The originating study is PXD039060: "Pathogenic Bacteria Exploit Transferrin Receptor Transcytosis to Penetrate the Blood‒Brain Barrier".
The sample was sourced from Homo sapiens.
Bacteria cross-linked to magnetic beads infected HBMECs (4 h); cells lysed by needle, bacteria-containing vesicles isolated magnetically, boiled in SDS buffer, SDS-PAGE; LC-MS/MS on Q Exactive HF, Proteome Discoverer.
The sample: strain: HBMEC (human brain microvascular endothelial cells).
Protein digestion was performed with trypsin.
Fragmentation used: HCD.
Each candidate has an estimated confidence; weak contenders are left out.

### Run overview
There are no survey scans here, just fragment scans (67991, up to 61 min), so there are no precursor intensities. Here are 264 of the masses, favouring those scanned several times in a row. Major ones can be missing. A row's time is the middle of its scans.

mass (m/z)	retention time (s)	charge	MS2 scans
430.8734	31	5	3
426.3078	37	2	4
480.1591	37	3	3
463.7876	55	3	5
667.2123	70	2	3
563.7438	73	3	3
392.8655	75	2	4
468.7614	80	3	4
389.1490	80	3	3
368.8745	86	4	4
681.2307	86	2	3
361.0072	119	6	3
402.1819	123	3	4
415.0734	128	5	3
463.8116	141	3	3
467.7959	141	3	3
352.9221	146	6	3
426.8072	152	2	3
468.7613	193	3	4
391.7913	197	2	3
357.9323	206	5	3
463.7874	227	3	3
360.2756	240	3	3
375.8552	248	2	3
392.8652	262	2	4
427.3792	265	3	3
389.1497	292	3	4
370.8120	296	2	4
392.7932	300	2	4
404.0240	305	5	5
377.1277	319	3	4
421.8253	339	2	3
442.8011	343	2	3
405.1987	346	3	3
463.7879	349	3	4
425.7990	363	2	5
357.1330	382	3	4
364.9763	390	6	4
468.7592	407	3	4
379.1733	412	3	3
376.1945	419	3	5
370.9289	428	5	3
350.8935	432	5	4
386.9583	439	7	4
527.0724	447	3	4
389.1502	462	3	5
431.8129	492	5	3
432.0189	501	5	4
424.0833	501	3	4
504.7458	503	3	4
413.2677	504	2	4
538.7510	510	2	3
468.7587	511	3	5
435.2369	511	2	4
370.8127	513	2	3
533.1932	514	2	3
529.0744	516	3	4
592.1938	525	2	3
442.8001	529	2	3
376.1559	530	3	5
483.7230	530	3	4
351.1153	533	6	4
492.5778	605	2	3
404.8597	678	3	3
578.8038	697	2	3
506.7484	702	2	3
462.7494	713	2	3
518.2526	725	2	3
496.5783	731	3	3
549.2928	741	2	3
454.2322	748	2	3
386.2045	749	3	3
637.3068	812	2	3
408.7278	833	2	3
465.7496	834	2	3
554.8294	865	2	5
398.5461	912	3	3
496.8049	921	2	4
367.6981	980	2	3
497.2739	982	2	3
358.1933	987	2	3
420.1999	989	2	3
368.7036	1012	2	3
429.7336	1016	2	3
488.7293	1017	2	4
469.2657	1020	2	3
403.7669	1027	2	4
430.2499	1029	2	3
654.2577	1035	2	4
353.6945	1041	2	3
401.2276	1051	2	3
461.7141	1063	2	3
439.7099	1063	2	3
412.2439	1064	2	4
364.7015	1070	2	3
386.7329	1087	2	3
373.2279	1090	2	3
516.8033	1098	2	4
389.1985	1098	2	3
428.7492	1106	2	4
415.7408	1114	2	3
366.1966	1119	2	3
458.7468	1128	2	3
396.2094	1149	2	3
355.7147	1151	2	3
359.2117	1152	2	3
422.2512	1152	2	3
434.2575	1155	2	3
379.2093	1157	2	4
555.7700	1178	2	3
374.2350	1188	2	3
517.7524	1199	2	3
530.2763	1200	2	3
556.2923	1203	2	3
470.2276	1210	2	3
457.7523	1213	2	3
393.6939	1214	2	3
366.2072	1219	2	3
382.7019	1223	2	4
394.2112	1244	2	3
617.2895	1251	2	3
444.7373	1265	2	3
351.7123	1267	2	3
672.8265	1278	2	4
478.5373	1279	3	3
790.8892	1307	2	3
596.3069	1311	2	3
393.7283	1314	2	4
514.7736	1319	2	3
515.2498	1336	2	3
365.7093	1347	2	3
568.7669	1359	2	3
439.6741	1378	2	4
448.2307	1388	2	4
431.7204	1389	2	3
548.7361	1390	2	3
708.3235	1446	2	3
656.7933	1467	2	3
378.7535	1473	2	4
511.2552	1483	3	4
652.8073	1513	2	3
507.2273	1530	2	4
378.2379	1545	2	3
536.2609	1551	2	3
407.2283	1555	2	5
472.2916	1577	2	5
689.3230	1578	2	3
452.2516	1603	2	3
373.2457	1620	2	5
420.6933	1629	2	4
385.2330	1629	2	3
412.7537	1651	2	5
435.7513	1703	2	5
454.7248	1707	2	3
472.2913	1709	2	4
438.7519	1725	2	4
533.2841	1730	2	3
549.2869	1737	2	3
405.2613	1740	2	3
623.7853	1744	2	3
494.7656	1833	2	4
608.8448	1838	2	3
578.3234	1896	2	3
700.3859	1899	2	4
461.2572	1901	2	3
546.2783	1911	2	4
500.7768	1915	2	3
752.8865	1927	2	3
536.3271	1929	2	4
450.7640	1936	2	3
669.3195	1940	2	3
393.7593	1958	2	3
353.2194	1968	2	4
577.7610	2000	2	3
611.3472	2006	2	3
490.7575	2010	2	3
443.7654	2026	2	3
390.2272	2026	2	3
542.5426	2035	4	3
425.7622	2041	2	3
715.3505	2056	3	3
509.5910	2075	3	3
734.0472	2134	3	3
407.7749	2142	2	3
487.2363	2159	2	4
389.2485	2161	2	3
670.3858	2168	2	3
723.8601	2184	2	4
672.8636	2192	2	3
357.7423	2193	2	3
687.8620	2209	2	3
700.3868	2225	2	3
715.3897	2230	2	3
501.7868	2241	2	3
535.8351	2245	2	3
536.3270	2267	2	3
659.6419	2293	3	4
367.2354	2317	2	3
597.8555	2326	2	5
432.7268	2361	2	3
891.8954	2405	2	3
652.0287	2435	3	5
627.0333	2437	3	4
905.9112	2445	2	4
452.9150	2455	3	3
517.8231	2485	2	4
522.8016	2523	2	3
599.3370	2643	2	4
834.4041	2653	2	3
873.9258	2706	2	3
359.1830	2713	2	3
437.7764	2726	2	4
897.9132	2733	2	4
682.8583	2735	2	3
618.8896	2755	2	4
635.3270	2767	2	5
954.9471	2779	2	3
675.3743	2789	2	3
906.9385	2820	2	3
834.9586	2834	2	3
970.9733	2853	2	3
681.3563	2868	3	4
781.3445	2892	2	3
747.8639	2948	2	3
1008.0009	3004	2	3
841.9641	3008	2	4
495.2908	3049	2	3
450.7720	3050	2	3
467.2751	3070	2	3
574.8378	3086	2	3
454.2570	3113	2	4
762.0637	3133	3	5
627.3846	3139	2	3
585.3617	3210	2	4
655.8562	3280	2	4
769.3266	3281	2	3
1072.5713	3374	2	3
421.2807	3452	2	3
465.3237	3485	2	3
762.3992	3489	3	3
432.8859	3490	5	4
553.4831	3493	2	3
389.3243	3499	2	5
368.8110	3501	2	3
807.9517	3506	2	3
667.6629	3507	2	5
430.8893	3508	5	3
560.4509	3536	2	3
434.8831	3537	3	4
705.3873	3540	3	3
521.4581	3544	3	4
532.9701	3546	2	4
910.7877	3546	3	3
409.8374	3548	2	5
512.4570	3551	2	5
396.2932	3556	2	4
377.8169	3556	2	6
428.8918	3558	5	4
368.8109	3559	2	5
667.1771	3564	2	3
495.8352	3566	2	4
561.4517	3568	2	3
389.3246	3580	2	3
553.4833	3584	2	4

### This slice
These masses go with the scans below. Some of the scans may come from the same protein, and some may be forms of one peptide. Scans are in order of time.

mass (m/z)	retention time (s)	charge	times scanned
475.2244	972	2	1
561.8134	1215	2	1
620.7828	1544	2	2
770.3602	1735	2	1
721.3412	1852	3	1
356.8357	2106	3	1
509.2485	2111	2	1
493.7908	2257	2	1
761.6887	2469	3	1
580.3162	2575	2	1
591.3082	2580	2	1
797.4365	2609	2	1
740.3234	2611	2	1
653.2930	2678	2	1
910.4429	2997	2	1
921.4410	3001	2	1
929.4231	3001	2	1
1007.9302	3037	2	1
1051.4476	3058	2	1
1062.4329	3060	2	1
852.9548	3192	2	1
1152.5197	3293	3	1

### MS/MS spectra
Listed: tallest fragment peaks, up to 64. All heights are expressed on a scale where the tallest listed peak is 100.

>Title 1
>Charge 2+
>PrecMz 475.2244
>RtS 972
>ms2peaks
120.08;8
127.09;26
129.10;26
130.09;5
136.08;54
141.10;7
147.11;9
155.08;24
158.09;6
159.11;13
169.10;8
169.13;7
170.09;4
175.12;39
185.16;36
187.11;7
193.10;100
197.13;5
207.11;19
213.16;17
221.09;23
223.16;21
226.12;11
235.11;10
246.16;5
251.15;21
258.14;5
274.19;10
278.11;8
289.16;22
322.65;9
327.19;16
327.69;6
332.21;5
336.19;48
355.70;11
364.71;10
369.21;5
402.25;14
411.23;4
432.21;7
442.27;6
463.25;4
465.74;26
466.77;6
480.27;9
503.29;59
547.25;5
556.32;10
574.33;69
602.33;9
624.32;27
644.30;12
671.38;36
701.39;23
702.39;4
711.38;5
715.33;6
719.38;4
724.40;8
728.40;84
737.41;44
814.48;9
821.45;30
Proposed sequence: SFAPDGEAR (confidence 85%)
From: Tensin-3 (TNS3, Q68CZ2)
Peak identities:
175.12 → y1
246.16 → y2
432.21 → y4
547.25 → y5
644.30 → y6
322.65 → y6(2+)
715.33 → y7
235.11 → b2
158.09 → y1-NH3
207.11 → a2
120.08 → F immonium

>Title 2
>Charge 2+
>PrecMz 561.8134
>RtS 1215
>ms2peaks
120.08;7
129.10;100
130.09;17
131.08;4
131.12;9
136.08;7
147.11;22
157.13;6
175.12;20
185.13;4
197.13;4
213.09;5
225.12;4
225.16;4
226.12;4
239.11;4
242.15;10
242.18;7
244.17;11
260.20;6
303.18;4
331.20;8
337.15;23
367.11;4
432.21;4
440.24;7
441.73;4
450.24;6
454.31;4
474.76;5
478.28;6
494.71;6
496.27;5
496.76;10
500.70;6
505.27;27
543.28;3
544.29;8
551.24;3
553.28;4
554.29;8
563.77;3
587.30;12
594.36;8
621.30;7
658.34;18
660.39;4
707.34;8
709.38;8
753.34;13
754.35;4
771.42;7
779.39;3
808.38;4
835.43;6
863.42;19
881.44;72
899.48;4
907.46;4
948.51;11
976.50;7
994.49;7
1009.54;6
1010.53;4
Proposed sequence: LKGDDLQAIK + a sodium ion in place of a proton (+21.982 Da) (site open) (confidence 90%)
From: Heterogeneous nuclear ribonucleoproteins C1/C2 (HNRNPC, P07910) (or a close relative)
Peak identities:
147.11 → y1
260.20 → y2
709.38 → y6
881.44 → y8
1009.54 → y9
505.27 → y9(2+)
242.18 → b2
551.24 → b5
863.42 → b8
432.21 → b8(2+)
976.50 → b9
129.10 → y1-H2O
130.09 → y1-NH3
496.27 → y9-H2O(2+)
496.76 → y9-NH3(2+)
225.16 → b2-NH3
835.43 → a8
948.51 → a9

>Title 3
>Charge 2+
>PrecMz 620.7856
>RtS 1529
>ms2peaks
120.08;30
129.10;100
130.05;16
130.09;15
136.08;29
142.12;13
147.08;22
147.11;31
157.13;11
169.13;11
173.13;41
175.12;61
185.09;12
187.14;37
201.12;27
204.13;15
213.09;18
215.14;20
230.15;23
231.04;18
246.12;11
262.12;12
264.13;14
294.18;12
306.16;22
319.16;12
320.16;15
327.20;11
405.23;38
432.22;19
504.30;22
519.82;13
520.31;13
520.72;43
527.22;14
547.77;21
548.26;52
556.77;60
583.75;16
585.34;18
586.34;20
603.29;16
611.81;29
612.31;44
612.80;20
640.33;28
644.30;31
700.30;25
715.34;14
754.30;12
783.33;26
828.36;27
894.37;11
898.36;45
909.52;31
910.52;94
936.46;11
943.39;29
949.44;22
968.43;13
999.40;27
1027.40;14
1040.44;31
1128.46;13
Compared with scan 1, this peptide measures about 291.12 Da heavier. Shared peaks include that scan's y1, y4, y6 and y7.
Proposed sequence: QYSFAPDGEAR (confidence 75%)
From: Tensin-3 (TNS3, Q68CZ2), if the peptide is right
Peak identities:
175.12 → y1
432.22 → y4
644.30 → y6
715.34 → y7
949.44 → y9
264.13 → a2
120.08 → F immonium
136.08 → Y immonium

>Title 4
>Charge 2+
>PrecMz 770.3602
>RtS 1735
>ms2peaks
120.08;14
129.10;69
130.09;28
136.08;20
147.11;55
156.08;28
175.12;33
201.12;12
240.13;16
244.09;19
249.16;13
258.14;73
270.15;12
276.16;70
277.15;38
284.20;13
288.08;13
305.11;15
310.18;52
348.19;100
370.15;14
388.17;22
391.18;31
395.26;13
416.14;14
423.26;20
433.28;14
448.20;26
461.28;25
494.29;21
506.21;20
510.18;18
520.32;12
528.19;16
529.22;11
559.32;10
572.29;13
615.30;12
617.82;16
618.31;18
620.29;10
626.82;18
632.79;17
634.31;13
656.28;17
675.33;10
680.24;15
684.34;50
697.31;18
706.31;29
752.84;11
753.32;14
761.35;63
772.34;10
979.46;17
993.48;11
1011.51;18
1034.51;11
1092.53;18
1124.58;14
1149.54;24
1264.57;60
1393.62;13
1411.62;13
Proposed sequence: GDDQLELIKDDEK and a sodium ion in place of a proton (+21.982 Da), position not fixed by the fragments (confidence 90%)
From: Heterogeneous nuclear ribonucleoproteins C1/C2 (HNRNPC, P07910) (or a close relative)
Peak identities:
147.11 → y1
276.16 → y2
391.18 → y3
506.21 → y4
634.31 → y5
1011.51 → y8
1124.58 → y9
626.82 → y10(2+)
684.34 → y11(2+)
288.08 → b3
416.14 → b4
529.22 → b5
1034.51 → b9
1149.54 → b10
1264.57 → b11
632.79 → b11(2+)
1393.62 → b12
697.31 → b12(2+)
129.10 → y1-H2O
130.09 → y1-NH3
258.14 → y2-H2O
993.48 → y8-H2O
617.82 → y10-H2O(2+)
618.31 → y10-NH3(2+)
675.33 → y11-H2O(2+)
761.35 → precursor-H2O(2+)
244.09 → internal DQ

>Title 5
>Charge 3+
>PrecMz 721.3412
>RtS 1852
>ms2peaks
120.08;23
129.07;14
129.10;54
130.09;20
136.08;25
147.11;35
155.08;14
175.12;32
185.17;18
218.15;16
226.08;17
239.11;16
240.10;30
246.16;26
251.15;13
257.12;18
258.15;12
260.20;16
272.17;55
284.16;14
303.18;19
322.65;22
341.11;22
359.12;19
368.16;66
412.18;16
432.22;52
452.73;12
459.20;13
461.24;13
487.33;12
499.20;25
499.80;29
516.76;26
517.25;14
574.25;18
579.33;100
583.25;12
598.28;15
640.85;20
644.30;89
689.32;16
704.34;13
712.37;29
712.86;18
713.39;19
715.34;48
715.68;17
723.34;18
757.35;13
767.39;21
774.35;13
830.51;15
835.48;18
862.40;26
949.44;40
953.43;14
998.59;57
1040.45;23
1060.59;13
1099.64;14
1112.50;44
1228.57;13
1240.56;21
Relative to scan 1, the neutral mass is about 1212.57 Da heavier. Recurring here: scan 1's y1, y2, y4, y6, y6(2+) and y7.
Proposed sequence: QQQMVVAHQYSFAPDGEAR (confidence 99%)
From: Tensin-3 (TNS3, Q68CZ2)
Peak identities:
175.12 → y1
246.16 → y2
432.22 → y4
644.30 → y6
322.65 → y6(2+)
715.34 → y7
862.40 → y8
949.44 → y9
1112.50 → y10
1240.56 → y11
689.32 → y12(2+)
257.12 → b2
239.11 → b2-H2O
240.10 → b2-NH3
368.16 → b3-NH3
499.20 → b4-NH3
767.39 → b7-H2O
452.73 → b8-H2O(2+)
516.76 → b9-H2O(2+)
517.25 → b9-NH3(2+)
120.08 → F immonium
136.08 → Y immonium
Probable co-eluting peptide: ENDVKPDHETPATEIVQLK [z=3] - y1 147.11, y2 260.20, b3 359.12, y4 487.33, y9 998.59, y10 1099.64

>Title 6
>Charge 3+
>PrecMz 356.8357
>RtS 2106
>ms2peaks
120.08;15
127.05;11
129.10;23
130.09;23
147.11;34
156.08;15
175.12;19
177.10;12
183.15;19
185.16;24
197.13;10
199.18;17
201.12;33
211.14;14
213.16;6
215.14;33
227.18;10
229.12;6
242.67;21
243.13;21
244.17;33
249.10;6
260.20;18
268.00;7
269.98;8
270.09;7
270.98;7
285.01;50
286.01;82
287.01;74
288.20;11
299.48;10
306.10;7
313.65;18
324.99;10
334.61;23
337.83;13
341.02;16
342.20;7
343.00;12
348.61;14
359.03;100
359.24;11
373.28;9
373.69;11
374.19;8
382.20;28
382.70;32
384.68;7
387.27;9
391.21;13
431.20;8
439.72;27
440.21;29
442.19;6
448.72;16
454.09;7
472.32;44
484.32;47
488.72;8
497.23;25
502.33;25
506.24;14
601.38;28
Proposed sequence: GDDQLELIK, carrying a calcium ion in place of two protons (+37.947 Da) at an undetermined site (confidence 90%)
From: Heterogeneous nuclear ribonucleoproteins C1/C2 (HNRNPC, P07910) (or a close relative)
Peak identities:
147.11 → y1
260.20 → y2
373.28 → y3
502.33 → y4
448.72 → y7(2+)
299.48 → y7(3+)
506.24 → y8(2+)
337.83 → y8(3+)
454.09 → b4
129.10 → y1-H2O
130.09 → y1-NH3
439.72 → y7-H2O(2+)
440.21 → y7-NH3(2+)
497.23 → y8-H2O(2+)

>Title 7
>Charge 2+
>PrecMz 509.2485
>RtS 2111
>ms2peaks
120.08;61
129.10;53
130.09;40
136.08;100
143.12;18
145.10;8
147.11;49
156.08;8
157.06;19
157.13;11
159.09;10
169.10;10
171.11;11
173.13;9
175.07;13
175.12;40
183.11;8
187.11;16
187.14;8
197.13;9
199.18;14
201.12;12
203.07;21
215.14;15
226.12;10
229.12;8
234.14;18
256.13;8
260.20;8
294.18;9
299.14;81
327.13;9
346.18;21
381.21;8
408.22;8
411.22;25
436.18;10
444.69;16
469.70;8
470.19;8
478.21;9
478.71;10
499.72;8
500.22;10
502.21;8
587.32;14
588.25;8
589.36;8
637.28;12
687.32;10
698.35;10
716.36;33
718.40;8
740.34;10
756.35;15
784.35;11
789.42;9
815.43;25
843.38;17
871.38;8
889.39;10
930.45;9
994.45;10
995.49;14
Proposed sequence: no confident match

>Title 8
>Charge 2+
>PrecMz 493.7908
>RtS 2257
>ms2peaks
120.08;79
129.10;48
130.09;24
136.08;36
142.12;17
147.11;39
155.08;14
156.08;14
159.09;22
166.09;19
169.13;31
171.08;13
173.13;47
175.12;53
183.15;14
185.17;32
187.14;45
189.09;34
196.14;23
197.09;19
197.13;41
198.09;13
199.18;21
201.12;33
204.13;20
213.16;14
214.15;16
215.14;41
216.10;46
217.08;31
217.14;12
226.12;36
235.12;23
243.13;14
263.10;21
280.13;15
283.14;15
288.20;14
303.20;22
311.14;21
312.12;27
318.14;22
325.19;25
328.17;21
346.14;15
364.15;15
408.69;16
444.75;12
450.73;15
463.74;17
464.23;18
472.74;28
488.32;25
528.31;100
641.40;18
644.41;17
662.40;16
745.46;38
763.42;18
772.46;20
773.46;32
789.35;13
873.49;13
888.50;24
Proposed sequence: LTMLPQVGK (confidence 99%)
From: Microtubule cross-linking factor 2 (MTCL2, O94964)
Peak identities:
147.11 → y1
204.13 → y2
303.20 → y3
528.31 → y5
641.40 → y6
873.49 → y8
215.14 → b2
129.10 → y1-H2O
130.09 → y1-NH3
197.13 → b2-H2O
328.17 → b3-H2O
187.14 → a2
325.19 → internal PQV

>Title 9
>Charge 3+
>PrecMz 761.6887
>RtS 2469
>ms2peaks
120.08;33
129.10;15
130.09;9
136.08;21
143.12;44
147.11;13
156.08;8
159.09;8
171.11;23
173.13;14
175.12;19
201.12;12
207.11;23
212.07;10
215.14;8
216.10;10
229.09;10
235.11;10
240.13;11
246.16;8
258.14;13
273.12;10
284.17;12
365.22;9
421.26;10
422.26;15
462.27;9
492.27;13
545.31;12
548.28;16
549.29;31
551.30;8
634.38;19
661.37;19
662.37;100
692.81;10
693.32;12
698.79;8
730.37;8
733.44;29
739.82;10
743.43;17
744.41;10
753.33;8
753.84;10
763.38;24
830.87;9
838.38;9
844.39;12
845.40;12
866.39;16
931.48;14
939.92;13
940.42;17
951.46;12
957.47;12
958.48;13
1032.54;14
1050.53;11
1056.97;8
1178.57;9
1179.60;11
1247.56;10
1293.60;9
Proposed sequence: GLSFFAFEHSEEYQQAQHK (confidence 99%)
From: Ribosome quality control complex subunit TCF25 (TCF25, Q9BQ70)
Peak identities:
147.11 → y1
284.17 → y2
1247.56 → y10
692.81 → y11(2+)
830.87 → y13(2+)
866.39 → y14(2+)
939.92 → y15(2+)
1056.97 → y17(2+)
171.11 → b2
258.14 → b3
129.10 → y1-H2O
130.09 → y1-NH3
240.13 → b3-H2O
143.12 → a2
120.08 → F immonium
136.08 → Y immonium
693.32 → y11(2+) M+1
940.42 → y15(2+) M+1

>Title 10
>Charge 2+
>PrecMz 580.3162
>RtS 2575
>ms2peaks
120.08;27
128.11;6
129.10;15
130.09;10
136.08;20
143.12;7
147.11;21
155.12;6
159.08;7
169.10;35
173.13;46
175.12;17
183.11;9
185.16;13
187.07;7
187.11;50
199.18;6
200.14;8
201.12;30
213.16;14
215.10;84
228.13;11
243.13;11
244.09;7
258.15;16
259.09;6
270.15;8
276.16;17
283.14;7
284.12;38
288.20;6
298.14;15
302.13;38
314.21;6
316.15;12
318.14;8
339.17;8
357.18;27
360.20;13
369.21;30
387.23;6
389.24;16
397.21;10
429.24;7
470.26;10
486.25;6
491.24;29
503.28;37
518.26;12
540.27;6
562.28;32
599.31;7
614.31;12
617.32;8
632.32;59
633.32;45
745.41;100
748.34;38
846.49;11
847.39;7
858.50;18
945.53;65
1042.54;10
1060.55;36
Proposed sequence: VDSLLENLEK (confidence 99%)
From: Heterogeneous nuclear ribonucleoproteins C1/C2 (HNRNPC, P07910) (or a close relative)
Peak identities:
147.11 → y1
276.16 → y2
389.24 → y3
503.28 → y4
632.32 → y5
745.41 → y6
858.50 → y7
945.53 → y8
1060.55 → y9
215.10 → b2
302.13 → b3
129.10 → y1-H2O
130.09 → y1-NH3
258.15 → y2-H2O
486.25 → y4-NH3
614.31 → y5-H2O
1042.54 → y9-H2O
284.12 → b3-H2O
397.21 → b4-H2O
187.11 → a2
173.13 → internal SL-CO
183.11 → internal SL-H2O
200.14 → internal NL-CO
201.12 → internal SL
228.13 → internal NL
243.13 → internal LE
244.09 → internal EN
298.14 → internal DSL-H2O
314.21 → internal SLL
316.15 → internal DSL
339.17 → internal LEN-H2O
357.18 → internal LEN
429.24 → internal DSLL
470.26 → internal LLEN

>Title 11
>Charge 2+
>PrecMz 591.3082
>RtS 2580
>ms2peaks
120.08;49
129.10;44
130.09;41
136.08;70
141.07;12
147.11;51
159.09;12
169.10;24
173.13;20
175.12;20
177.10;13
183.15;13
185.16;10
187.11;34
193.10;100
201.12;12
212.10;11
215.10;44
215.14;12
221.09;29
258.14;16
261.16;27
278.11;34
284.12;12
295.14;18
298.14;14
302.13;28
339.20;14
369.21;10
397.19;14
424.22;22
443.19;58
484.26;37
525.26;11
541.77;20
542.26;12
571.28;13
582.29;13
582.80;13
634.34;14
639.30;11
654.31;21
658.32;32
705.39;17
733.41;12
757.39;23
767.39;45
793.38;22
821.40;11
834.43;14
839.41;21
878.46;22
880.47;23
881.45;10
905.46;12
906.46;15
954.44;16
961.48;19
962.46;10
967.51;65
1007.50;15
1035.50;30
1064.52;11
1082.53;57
Against scan 10, this peptide measures about 21.98 Da heavier. Recurring here: that scan's b2, b3 and y1. Shifted by that mass: scan 10's y5 to 654.31, y6 to 767.39, y7 to 880.47, y8 to 967.51, y9 to 1082.53.
Proposed sequence: VDSLLENLEK plus a sodium ion in place of a proton (+21.982 Da), site not determined (confidence 90%)
From: Heterogeneous nuclear ribonucleoproteins C1/C2 (HNRNPC, P07910) (or a close relative)
Peak identities:
147.11 → y1
654.31 → y5
767.39 → y6
880.47 → y7
967.51 → y8
484.26 → y8(2+)
1082.53 → y9
541.77 → y9(2+)
215.10 → b2
302.13 → b3
793.38 → b7
906.46 → b8
1035.50 → b9
129.10 → y1-H2O
130.09 → y1-NH3
258.14 → y2-H2O
1064.52 → y9-H2O
284.12 → b3-H2O
187.11 → a2
878.46 → a8
1007.50 → a9

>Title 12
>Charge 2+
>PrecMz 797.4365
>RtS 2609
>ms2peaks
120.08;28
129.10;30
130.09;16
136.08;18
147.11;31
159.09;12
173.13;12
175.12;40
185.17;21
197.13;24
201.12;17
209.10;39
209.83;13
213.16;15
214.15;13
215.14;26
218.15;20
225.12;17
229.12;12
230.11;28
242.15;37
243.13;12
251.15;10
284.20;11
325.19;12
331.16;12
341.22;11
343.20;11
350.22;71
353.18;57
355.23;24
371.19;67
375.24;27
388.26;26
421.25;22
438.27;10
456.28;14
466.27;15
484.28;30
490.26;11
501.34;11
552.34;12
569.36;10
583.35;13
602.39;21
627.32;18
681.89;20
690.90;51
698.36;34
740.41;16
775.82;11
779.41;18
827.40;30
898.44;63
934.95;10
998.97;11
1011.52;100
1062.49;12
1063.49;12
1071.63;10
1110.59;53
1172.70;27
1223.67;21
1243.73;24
Proposed sequence: ELQLVLAEAHDSLR (confidence 99%)
From: Microtubule cross-linking factor 2 (MTCL2, O94964)
Peak identities:
175.12 → y1
375.24 → y3
490.26 → y4
627.32 → y5
698.36 → y6
827.40 → y7
898.44 → y8
1011.52 → y9
1110.59 → y10
1223.67 → y11
243.13 → b2
371.19 → b3
484.28 → b4
583.35 → b5
225.12 → b2-H2O
353.18 → b3-H2O
466.27 → b4-H2O
215.14 → a2
343.20 → a3
456.28 → a4
173.13 → internal SL-CO
185.17 → internal LV-CO
201.12 → internal SL
209.10 → internal AH
213.16 → internal LV
214.15 → internal LQ-CO
242.15 → internal LQ
284.20 → internal VLA
341.22 → internal QLV
355.23 → internal LQL

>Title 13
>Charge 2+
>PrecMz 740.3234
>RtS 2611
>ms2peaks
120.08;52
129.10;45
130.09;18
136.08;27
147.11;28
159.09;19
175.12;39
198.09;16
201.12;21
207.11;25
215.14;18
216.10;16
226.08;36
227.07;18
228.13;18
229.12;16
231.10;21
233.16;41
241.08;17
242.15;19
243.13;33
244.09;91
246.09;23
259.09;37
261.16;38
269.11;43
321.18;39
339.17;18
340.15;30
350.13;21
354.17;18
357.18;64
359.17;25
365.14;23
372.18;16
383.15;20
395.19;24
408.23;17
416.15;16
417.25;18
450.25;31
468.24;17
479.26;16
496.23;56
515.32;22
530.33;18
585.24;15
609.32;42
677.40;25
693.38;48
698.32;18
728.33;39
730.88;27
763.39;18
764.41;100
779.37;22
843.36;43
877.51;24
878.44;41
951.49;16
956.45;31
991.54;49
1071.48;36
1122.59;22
Proposed sequence: SSSFDLDYDFQR (confidence 99%)
From: Heterogeneous nuclear ribonucleoproteins C1/C2 (HNRNPC, P07910)
Peak identities:
175.12 → y1
450.25 → y3
728.33 → y5
843.36 → y6
956.45 → y7
1071.48 → y8
244.09 → b3-H2O
350.13 → internal SFD
120.08 → F immonium
136.08 → Y immonium

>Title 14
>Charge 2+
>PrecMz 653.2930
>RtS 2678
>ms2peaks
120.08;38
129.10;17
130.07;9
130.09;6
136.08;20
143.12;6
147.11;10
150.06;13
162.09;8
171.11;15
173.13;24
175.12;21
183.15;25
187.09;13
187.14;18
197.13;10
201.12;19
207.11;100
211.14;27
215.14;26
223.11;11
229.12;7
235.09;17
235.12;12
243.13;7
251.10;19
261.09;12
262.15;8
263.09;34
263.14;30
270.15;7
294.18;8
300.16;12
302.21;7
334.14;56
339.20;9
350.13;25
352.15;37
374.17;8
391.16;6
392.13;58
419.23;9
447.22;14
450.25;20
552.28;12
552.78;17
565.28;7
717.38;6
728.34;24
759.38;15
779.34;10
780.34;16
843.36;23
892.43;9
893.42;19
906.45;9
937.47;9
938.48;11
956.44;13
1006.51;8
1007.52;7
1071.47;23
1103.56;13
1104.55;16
Relative to scan 13, this peptide measures about 174.06 Da lighter. Recurring here: that scan's y1, y3, y5, y6, y7 and y8.
Proposed sequence: SFDLDYDFQR (confidence 99%)
From: Heterogeneous nuclear ribonucleoproteins C1/C2 (HNRNPC, P07910)
Peak identities:
175.12 → y1
450.25 → y3
565.28 → y4
728.34 → y5
843.36 → y6
956.44 → y7
1071.47 → y8
350.13 → b3
207.11 → a2
391.16 → internal DFQ
120.08 → F immonium
136.08 → Y immonium

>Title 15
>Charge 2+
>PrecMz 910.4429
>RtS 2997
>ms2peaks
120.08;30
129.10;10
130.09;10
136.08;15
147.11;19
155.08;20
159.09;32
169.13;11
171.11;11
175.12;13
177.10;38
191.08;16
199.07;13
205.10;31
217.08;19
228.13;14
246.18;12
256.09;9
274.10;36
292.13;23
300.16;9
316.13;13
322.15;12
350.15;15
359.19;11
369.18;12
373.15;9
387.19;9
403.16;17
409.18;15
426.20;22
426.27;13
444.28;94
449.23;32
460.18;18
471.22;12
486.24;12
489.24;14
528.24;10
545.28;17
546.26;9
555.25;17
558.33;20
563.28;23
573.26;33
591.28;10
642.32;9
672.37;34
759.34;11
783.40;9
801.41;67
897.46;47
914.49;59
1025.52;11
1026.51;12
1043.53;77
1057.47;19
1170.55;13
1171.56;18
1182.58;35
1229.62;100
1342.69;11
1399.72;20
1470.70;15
Proposed sequence: GFSEGLWEIENNPTVK (confidence 90%)
From: Hepatoma-derived growth factor (HDGF, P51858)
Peak identities:
147.11 → y1
246.18 → y2
444.28 → y4
558.33 → y5
672.37 → y6
801.41 → y7
914.49 → y8
1043.53 → y9
1229.62 → y10
1342.69 → y11
1399.72 → y12
205.10 → b2
292.13 → b3
591.28 → b6
129.10 → y1-H2O
130.09 → y1-NH3
426.27 → y4-H2O
783.40 → y7-H2O
897.46 → y8-NH3
449.23 → y8-NH3(2+)
1025.52 → y9-H2O
1026.51 → y9-NH3
403.16 → b4-H2O
460.18 → b5-H2O
573.26 → b6-H2O
759.34 → b7-H2O
177.10 → a2
563.28 → a6
171.11 → internal GL
199.07 → internal SE-H2O
217.08 → internal SE
256.09 → internal SEG-H2O
274.10 → internal SEG
300.16 → internal EGL
316.13 → internal WE
387.19 → internal SEGL
471.22 → internal IENN
486.24 → internal EGLW
120.08 → F immonium
159.09 → W immonium

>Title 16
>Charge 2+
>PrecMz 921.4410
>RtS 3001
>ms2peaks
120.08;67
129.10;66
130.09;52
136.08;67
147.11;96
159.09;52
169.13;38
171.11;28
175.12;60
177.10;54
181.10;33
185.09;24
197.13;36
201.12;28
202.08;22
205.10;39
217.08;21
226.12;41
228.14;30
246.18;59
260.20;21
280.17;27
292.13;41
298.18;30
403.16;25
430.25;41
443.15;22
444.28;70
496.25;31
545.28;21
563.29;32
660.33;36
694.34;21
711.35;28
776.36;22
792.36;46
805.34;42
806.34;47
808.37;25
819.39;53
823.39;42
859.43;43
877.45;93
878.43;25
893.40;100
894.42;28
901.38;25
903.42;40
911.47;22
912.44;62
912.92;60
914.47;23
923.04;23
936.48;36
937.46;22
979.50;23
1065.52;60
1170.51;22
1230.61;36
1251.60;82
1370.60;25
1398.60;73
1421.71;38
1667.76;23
Against scan 15, the neutral mass is about 22.00 Da heavier. The peaks in common include that scan's b2, b3, y1, y2 and y4. Shifted by that mass: that scan's y7 to 823.39, y8 to 936.48, y9 to 1065.52, y10 to 1251.60, y12 to 1421.71.
Proposed sequence: GFSEGLWEIENNPTVK + a sodium ion in place of a proton (+21.982 Da) (site open) (confidence 90%)
From: Hepatoma-derived growth factor (HDGF, P51858)
Peak identities:
147.11 → y1
246.18 → y2
444.28 → y4
823.39 → y7
936.48 → y8
1065.52 → y9
1251.60 → y10
1421.71 → y12
711.35 → y12(2+)
819.39 → y14(2+)
205.10 → b2
292.13 → b3
1170.51 → b10
1398.60 → b12
129.10 → y1-H2O
130.09 → y1-NH3
403.16 → b4-H2O
177.10 → a2
1370.60 → a12
912.44 → precursor-H2O(2+)
912.92 → precursor-NH3(2+)
171.11 → internal GL
201.12 → internal TV
217.08 → internal SE
280.17 → internal PTV-H2O
298.18 → internal PTV
120.08 → F immonium
159.09 → W immonium

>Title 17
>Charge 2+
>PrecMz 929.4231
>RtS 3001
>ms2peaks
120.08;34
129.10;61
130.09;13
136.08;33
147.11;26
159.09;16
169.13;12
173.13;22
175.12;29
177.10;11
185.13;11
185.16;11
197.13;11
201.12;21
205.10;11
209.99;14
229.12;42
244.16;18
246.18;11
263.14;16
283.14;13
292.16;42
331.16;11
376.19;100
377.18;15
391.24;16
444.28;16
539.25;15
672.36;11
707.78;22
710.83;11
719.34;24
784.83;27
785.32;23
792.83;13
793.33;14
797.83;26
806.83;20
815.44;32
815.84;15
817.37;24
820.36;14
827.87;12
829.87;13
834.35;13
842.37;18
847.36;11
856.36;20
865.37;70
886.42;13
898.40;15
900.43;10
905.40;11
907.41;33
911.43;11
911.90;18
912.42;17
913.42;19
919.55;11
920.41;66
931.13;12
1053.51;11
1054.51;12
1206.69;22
Proposed sequence: GFSEGLWEIENNPTVK with a calcium ion in place of two protons (+37.947 Da); the site is not settled (confidence 40%)
From: Hepatoma-derived growth factor (HDGF, P51858), if the peptide is right
Peak identities:
147.11 → y1
246.18 → y2
444.28 → y4
672.36 → y6
719.34 → y12(2+)
205.10 → b2
129.10 → y1-H2O
130.09 → y1-NH3
710.83 → y12-NH3(2+)
177.10 → a2
920.41 → precursor-H2O(2+)
120.08 → F immonium
159.09 → W immonium

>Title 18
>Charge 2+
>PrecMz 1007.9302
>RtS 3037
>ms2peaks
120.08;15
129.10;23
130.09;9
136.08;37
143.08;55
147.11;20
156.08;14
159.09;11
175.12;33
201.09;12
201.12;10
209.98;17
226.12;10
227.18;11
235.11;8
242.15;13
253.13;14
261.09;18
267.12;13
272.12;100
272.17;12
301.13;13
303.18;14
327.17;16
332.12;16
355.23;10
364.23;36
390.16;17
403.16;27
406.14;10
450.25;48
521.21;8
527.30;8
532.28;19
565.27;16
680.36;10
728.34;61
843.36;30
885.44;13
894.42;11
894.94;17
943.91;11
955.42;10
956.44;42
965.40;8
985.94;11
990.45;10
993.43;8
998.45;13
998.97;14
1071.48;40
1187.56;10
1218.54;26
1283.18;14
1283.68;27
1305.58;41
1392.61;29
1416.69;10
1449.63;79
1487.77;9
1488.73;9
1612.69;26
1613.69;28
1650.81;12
Against scan 14, the neutral mass is about 709.27 Da heavier. Recurring here: scan 14's y1, y3, y4, y5, y6, y7 and y8.
Proposed sequence: AAEMYGSSFDLDYDFQR (confidence 99%)
From: a variant or close relative of Heterogeneous nuclear ribonucleoproteins C1/C2 (HNRNPC, P07910)
Peak identities:
175.12 → y1
303.18 → y2
450.25 → y3
565.27 → y4
728.34 → y5
843.36 → y6
956.44 → y7
1071.48 → y8
1218.54 → y9
1305.58 → y10
1392.61 → y11
1449.63 → y12
1612.69 → y13
143.08 → b2
272.12 → b3
403.16 → b4
201.09 → internal AE
261.09 → internal EM
332.12 → internal AEM
120.08 → F immonium
136.08 → Y immonium
1613.69 → y13 M+1

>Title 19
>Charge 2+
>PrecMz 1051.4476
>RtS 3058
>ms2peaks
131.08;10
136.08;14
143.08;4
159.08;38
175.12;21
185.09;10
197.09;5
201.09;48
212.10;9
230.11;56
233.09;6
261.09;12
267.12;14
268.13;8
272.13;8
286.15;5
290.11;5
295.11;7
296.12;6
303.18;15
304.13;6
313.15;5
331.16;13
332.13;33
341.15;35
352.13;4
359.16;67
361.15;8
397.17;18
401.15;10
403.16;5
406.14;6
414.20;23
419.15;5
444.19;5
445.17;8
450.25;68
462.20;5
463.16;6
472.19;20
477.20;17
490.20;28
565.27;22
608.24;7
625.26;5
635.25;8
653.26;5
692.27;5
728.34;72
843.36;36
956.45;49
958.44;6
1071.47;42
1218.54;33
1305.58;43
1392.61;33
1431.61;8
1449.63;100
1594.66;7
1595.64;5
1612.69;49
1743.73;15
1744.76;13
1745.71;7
Compared with scan 18, the neutral mass is about 87.03 Da heavier. Recurring here: scan 18's y6, y7, y8, y9, y10, y11, y12 and y13. Shifted by that mass: scan 18's b2 to 230.11 (b3 here), b3 to 359.16 (b4 here), b4 to 490.20 (b5 here).
Proposed sequence: SAAEMYGSSFDLDYDFQR (confidence 99%)
From: a variant or close relative of Heterogeneous nuclear ribonucleoproteins C1/C2 (HNRNPC, P07910)
Peak identities:
175.12 → y1
303.18 → y2
450.25 → y3
565.27 → y4
728.34 → y5
843.36 → y6
956.45 → y7
1071.47 → y8
1218.54 → y9
1305.58 → y10
1392.61 → y11
1449.63 → y12
1612.69 → y13
1743.73 → y14
159.08 → b2
230.11 → b3
359.16 → b4
490.20 → b5
653.26 → b6
286.15 → y2-NH3
1431.61 → y12-H2O
212.10 → b3-H2O
341.15 → b4-H2O
472.19 → b5-H2O
635.25 → b6-H2O
692.27 → b7-H2O
131.08 → a2
331.16 → a4
462.20 → a5
625.26 → a6
143.08 → internal AA
201.09 → internal AE
233.09 → internal EM-CO
261.09 → internal EM
267.12 → internal MY-CO
295.11 → internal MY
332.13 → internal AEM
352.13 → internal MYG
136.08 → Y immonium

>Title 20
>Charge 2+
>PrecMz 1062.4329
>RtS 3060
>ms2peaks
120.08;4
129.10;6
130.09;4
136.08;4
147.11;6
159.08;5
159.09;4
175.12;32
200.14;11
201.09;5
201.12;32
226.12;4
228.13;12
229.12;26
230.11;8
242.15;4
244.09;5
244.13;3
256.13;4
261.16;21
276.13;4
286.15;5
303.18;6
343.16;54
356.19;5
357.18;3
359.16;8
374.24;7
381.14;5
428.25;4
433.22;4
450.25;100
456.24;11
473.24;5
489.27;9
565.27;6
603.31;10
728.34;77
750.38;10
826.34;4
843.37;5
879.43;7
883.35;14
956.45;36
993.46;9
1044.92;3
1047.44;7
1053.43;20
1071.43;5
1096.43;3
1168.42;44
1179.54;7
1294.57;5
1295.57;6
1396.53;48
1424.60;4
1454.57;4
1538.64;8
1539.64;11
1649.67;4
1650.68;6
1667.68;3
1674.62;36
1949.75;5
Against scan 19, this peptide measures about 21.97 Da heavier. Recurring here: scan 19's b3, y1, y2, y3, y4, y5, y6 and y7.
Proposed sequence: SAAEMYGSSFDLDYDFQR with a sodium ion in place of a proton (+21.982 Da) (unlocalised) (confidence 90%)
From: a variant or close relative of Heterogeneous nuclear ribonucleoproteins C1/C2 (HNRNPC, P07910)
Peak identities:
175.12 → y1
303.18 → y2
450.25 → y3
565.27 → y4
728.34 → y5
843.37 → y6
956.45 → y7
159.08 → b2
230.11 → b3
381.14 → b4
1168.42 → b11
1396.53 → b13
1674.62 → b15
1949.75 → b17
286.15 → y2-NH3
433.22 → y3-NH3
826.34 → y6-NH3
1053.43 → precursor-H2O(2+)
201.12 → internal DL-CO
229.12 → internal DL
276.13 → internal FQ
120.08 → F immonium
136.08 → Y immonium

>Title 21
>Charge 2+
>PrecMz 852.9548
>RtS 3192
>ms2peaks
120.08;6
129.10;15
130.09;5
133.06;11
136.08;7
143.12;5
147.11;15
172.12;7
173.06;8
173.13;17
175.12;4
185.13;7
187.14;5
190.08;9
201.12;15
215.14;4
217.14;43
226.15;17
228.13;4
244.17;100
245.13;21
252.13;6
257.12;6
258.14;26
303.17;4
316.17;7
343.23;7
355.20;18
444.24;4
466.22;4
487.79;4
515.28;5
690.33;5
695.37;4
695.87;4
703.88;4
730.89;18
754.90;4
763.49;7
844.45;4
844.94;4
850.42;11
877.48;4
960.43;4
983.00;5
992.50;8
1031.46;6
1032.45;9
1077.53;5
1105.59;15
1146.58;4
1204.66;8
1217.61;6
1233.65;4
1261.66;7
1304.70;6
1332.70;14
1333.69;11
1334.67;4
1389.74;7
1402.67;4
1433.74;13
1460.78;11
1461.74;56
Proposed sequence: MIAGQVLDINLAAEPK with a sodium ion in place of a proton (+21.982 Da) (unlocalised) (confidence 90%)
From: Heterogeneous nuclear ribonucleoproteins C1/C2 (HNRNPC, P07910)
Peak identities:
147.11 → y1
244.17 → y2
444.24 → y4
515.28 → y5
992.50 → y9
1105.59 → y10
1204.66 → y11
1389.74 → y13
695.37 → y13(2+)
1460.78 → y14
730.89 → y14(2+)
245.13 → b2
316.17 → b3
850.42 → b8
1077.53 → b10
1261.66 → b12
1332.70 → b13
1461.74 → b14
129.10 → y1-H2O
130.09 → y1-NH3
226.15 → y2-H2O
355.20 → y3-H2O
217.14 → a2
1304.70 → a13
1433.74 → a14
844.45 → precursor-NH3(2+)
185.13 → internal IA
228.13 → internal QV
257.12 → internal AGQ
695.87 → y13(2+) M+1

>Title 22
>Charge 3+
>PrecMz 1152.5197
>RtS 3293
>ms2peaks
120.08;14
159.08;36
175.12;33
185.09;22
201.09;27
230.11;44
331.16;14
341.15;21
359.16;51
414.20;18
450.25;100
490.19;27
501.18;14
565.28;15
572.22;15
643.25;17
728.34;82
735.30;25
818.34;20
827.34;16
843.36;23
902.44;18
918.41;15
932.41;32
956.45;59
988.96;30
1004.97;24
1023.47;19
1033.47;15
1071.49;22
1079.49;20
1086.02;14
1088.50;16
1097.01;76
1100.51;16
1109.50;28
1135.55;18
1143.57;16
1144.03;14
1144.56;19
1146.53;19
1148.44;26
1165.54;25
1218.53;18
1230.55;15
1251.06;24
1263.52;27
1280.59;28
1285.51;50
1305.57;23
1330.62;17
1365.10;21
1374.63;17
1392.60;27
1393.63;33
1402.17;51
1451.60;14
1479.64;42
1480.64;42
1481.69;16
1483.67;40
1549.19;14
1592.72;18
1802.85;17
Against scan 13, this peptide measures about 1975.91 Da heavier. Shared peaks include that scan's y1, y3, y5, y6, y7 and y8.
Proposed sequence: SAAEMYGSVTEHPSPSPLLSSSFDLDYDFQR, carrying a sodium ion in place of a proton (+21.982 Da) at an undetermined site (confidence 90%)
From: Heterogeneous nuclear ribonucleoproteins C1/C2 (HNRNPC, P07910)
Peak identities:
175.12 → y1
450.25 → y3
565.28 → y4
728.34 → y5
843.36 → y6
956.45 → y7
1071.49 → y8
1218.53 → y9
1305.57 → y10
1392.60 → y11
1479.64 → y12
1592.72 → y13
1802.85 → y15
1086.02 → y19(2+)
1280.59 → y22(2+)
1402.17 → y25(2+)
1483.67 → y26(2+)
1549.19 → y27(2+)
159.08 → b2
230.11 → b3
359.16 → b4
490.19 → b5
1148.44 → b11
1285.51 → b12
643.25 → b12(2+)
735.30 → b14(2+)
827.34 → b16(2+)
932.41 → b18(2+)
988.96 → b19(2+)
1365.10 → y24-NH3(2+)
1393.63 → y25-NH3(2+)
341.15 → b4-H2O
1451.60 → b14-H2O
818.34 → b16-H2O(2+)
1023.47 → b20-H2O(2+)
331.16 → a4
1146.53 → precursor-H2O(3+)
185.09 → internal PS
201.09 → internal AE
120.08 → F immonium
1480.64 → y12 M+1

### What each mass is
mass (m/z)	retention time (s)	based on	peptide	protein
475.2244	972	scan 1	SFAPDGEAR	TNS3
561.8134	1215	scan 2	LKGDDLQAIK and a sodium ion in place of a proton (+21.982 Da), position not fixed by the fragments	HNRNPC (or a close relative)
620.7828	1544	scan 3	QYSFAPDGEAR (uncertain)	TNS3, if the peptide is right
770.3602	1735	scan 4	GDDQLELIKDDEK with a sodium ion in place of a proton (+21.982 Da) (unlocalised)	HNRNPC (or a close relative)
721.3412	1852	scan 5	QQQMVVAHQYSFAPDGEAR	TNS3
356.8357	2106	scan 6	GDDQLELIK with a calcium ion in place of two protons (+37.947 Da); the site is not settled	HNRNPC (or a close relative)
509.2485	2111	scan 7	no label	-
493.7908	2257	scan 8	LTMLPQVGK	MTCL2
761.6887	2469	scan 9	GLSFFAFEHSEEYQQAQHK	TCF25
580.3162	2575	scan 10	VDSLLENLEK	HNRNPC (or a close relative)
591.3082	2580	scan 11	VDSLLENLEK with a sodium ion in place of a proton (+21.982 Da); the site is not settled	HNRNPC (or a close relative)
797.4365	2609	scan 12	ELQLVLAEAHDSLR	MTCL2
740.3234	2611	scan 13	SSSFDLDYDFQR	HNRNPC
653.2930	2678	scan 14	SFDLDYDFQR	HNRNPC
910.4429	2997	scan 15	GFSEGLWEIENNPTVK	HDGF
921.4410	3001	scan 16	GFSEGLWEIENNPTVK plus a sodium ion in place of a proton (+21.982 Da), site not determined	HDGF
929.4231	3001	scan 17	GFSEGLWEIENNPTVK + a calcium ion in place of two protons (+37.947 Da) (site open) (only a guess)	HDGF, if the peptide is right
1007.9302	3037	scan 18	AAEMYGSSFDLDYDFQR	a variant or close relative of HNRNPC
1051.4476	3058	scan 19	SAAEMYGSSFDLDYDFQR	a variant or close relative of HNRNPC
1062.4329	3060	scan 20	SAAEMYGSSFDLDYDFQR and a sodium ion in place of a proton (+21.982 Da), position not fixed by the fragments	a variant or close relative of HNRNPC
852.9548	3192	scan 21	MIAGQVLDINLAAEPK with a sodium ion in place of a proton (+21.982 Da); the site is not settled	HNRNPC
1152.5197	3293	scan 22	SAAEMYGSVTEHPSPSPLLSSSFDLDYDFQR and a sodium ion in place of a proton (+21.982 Da), position not fixed by the fragments	HNRNPC

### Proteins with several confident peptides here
- Scans 1 and 5: 2 peptides of Tensin-3 (TNS3, Q68CZ2). These scans cover residues 592-610 of its 1445 residues. Scan 3 may belong here too.
- Scans 2, 4, 6, 10, 11, 13, 14, 18, 19, 20, 21 and 22: 10 peptides of Heterogeneous nuclear ribonucleoproteins C1/C2 (HNRNPC, P07910) or of its close relatives.
- Scans 8 and 12: 2 peptides of Microtubule cross-linking factor 2 (MTCL2, O94964). These scans cover residues 822-835 and 1587-1595 of its 1661 residues.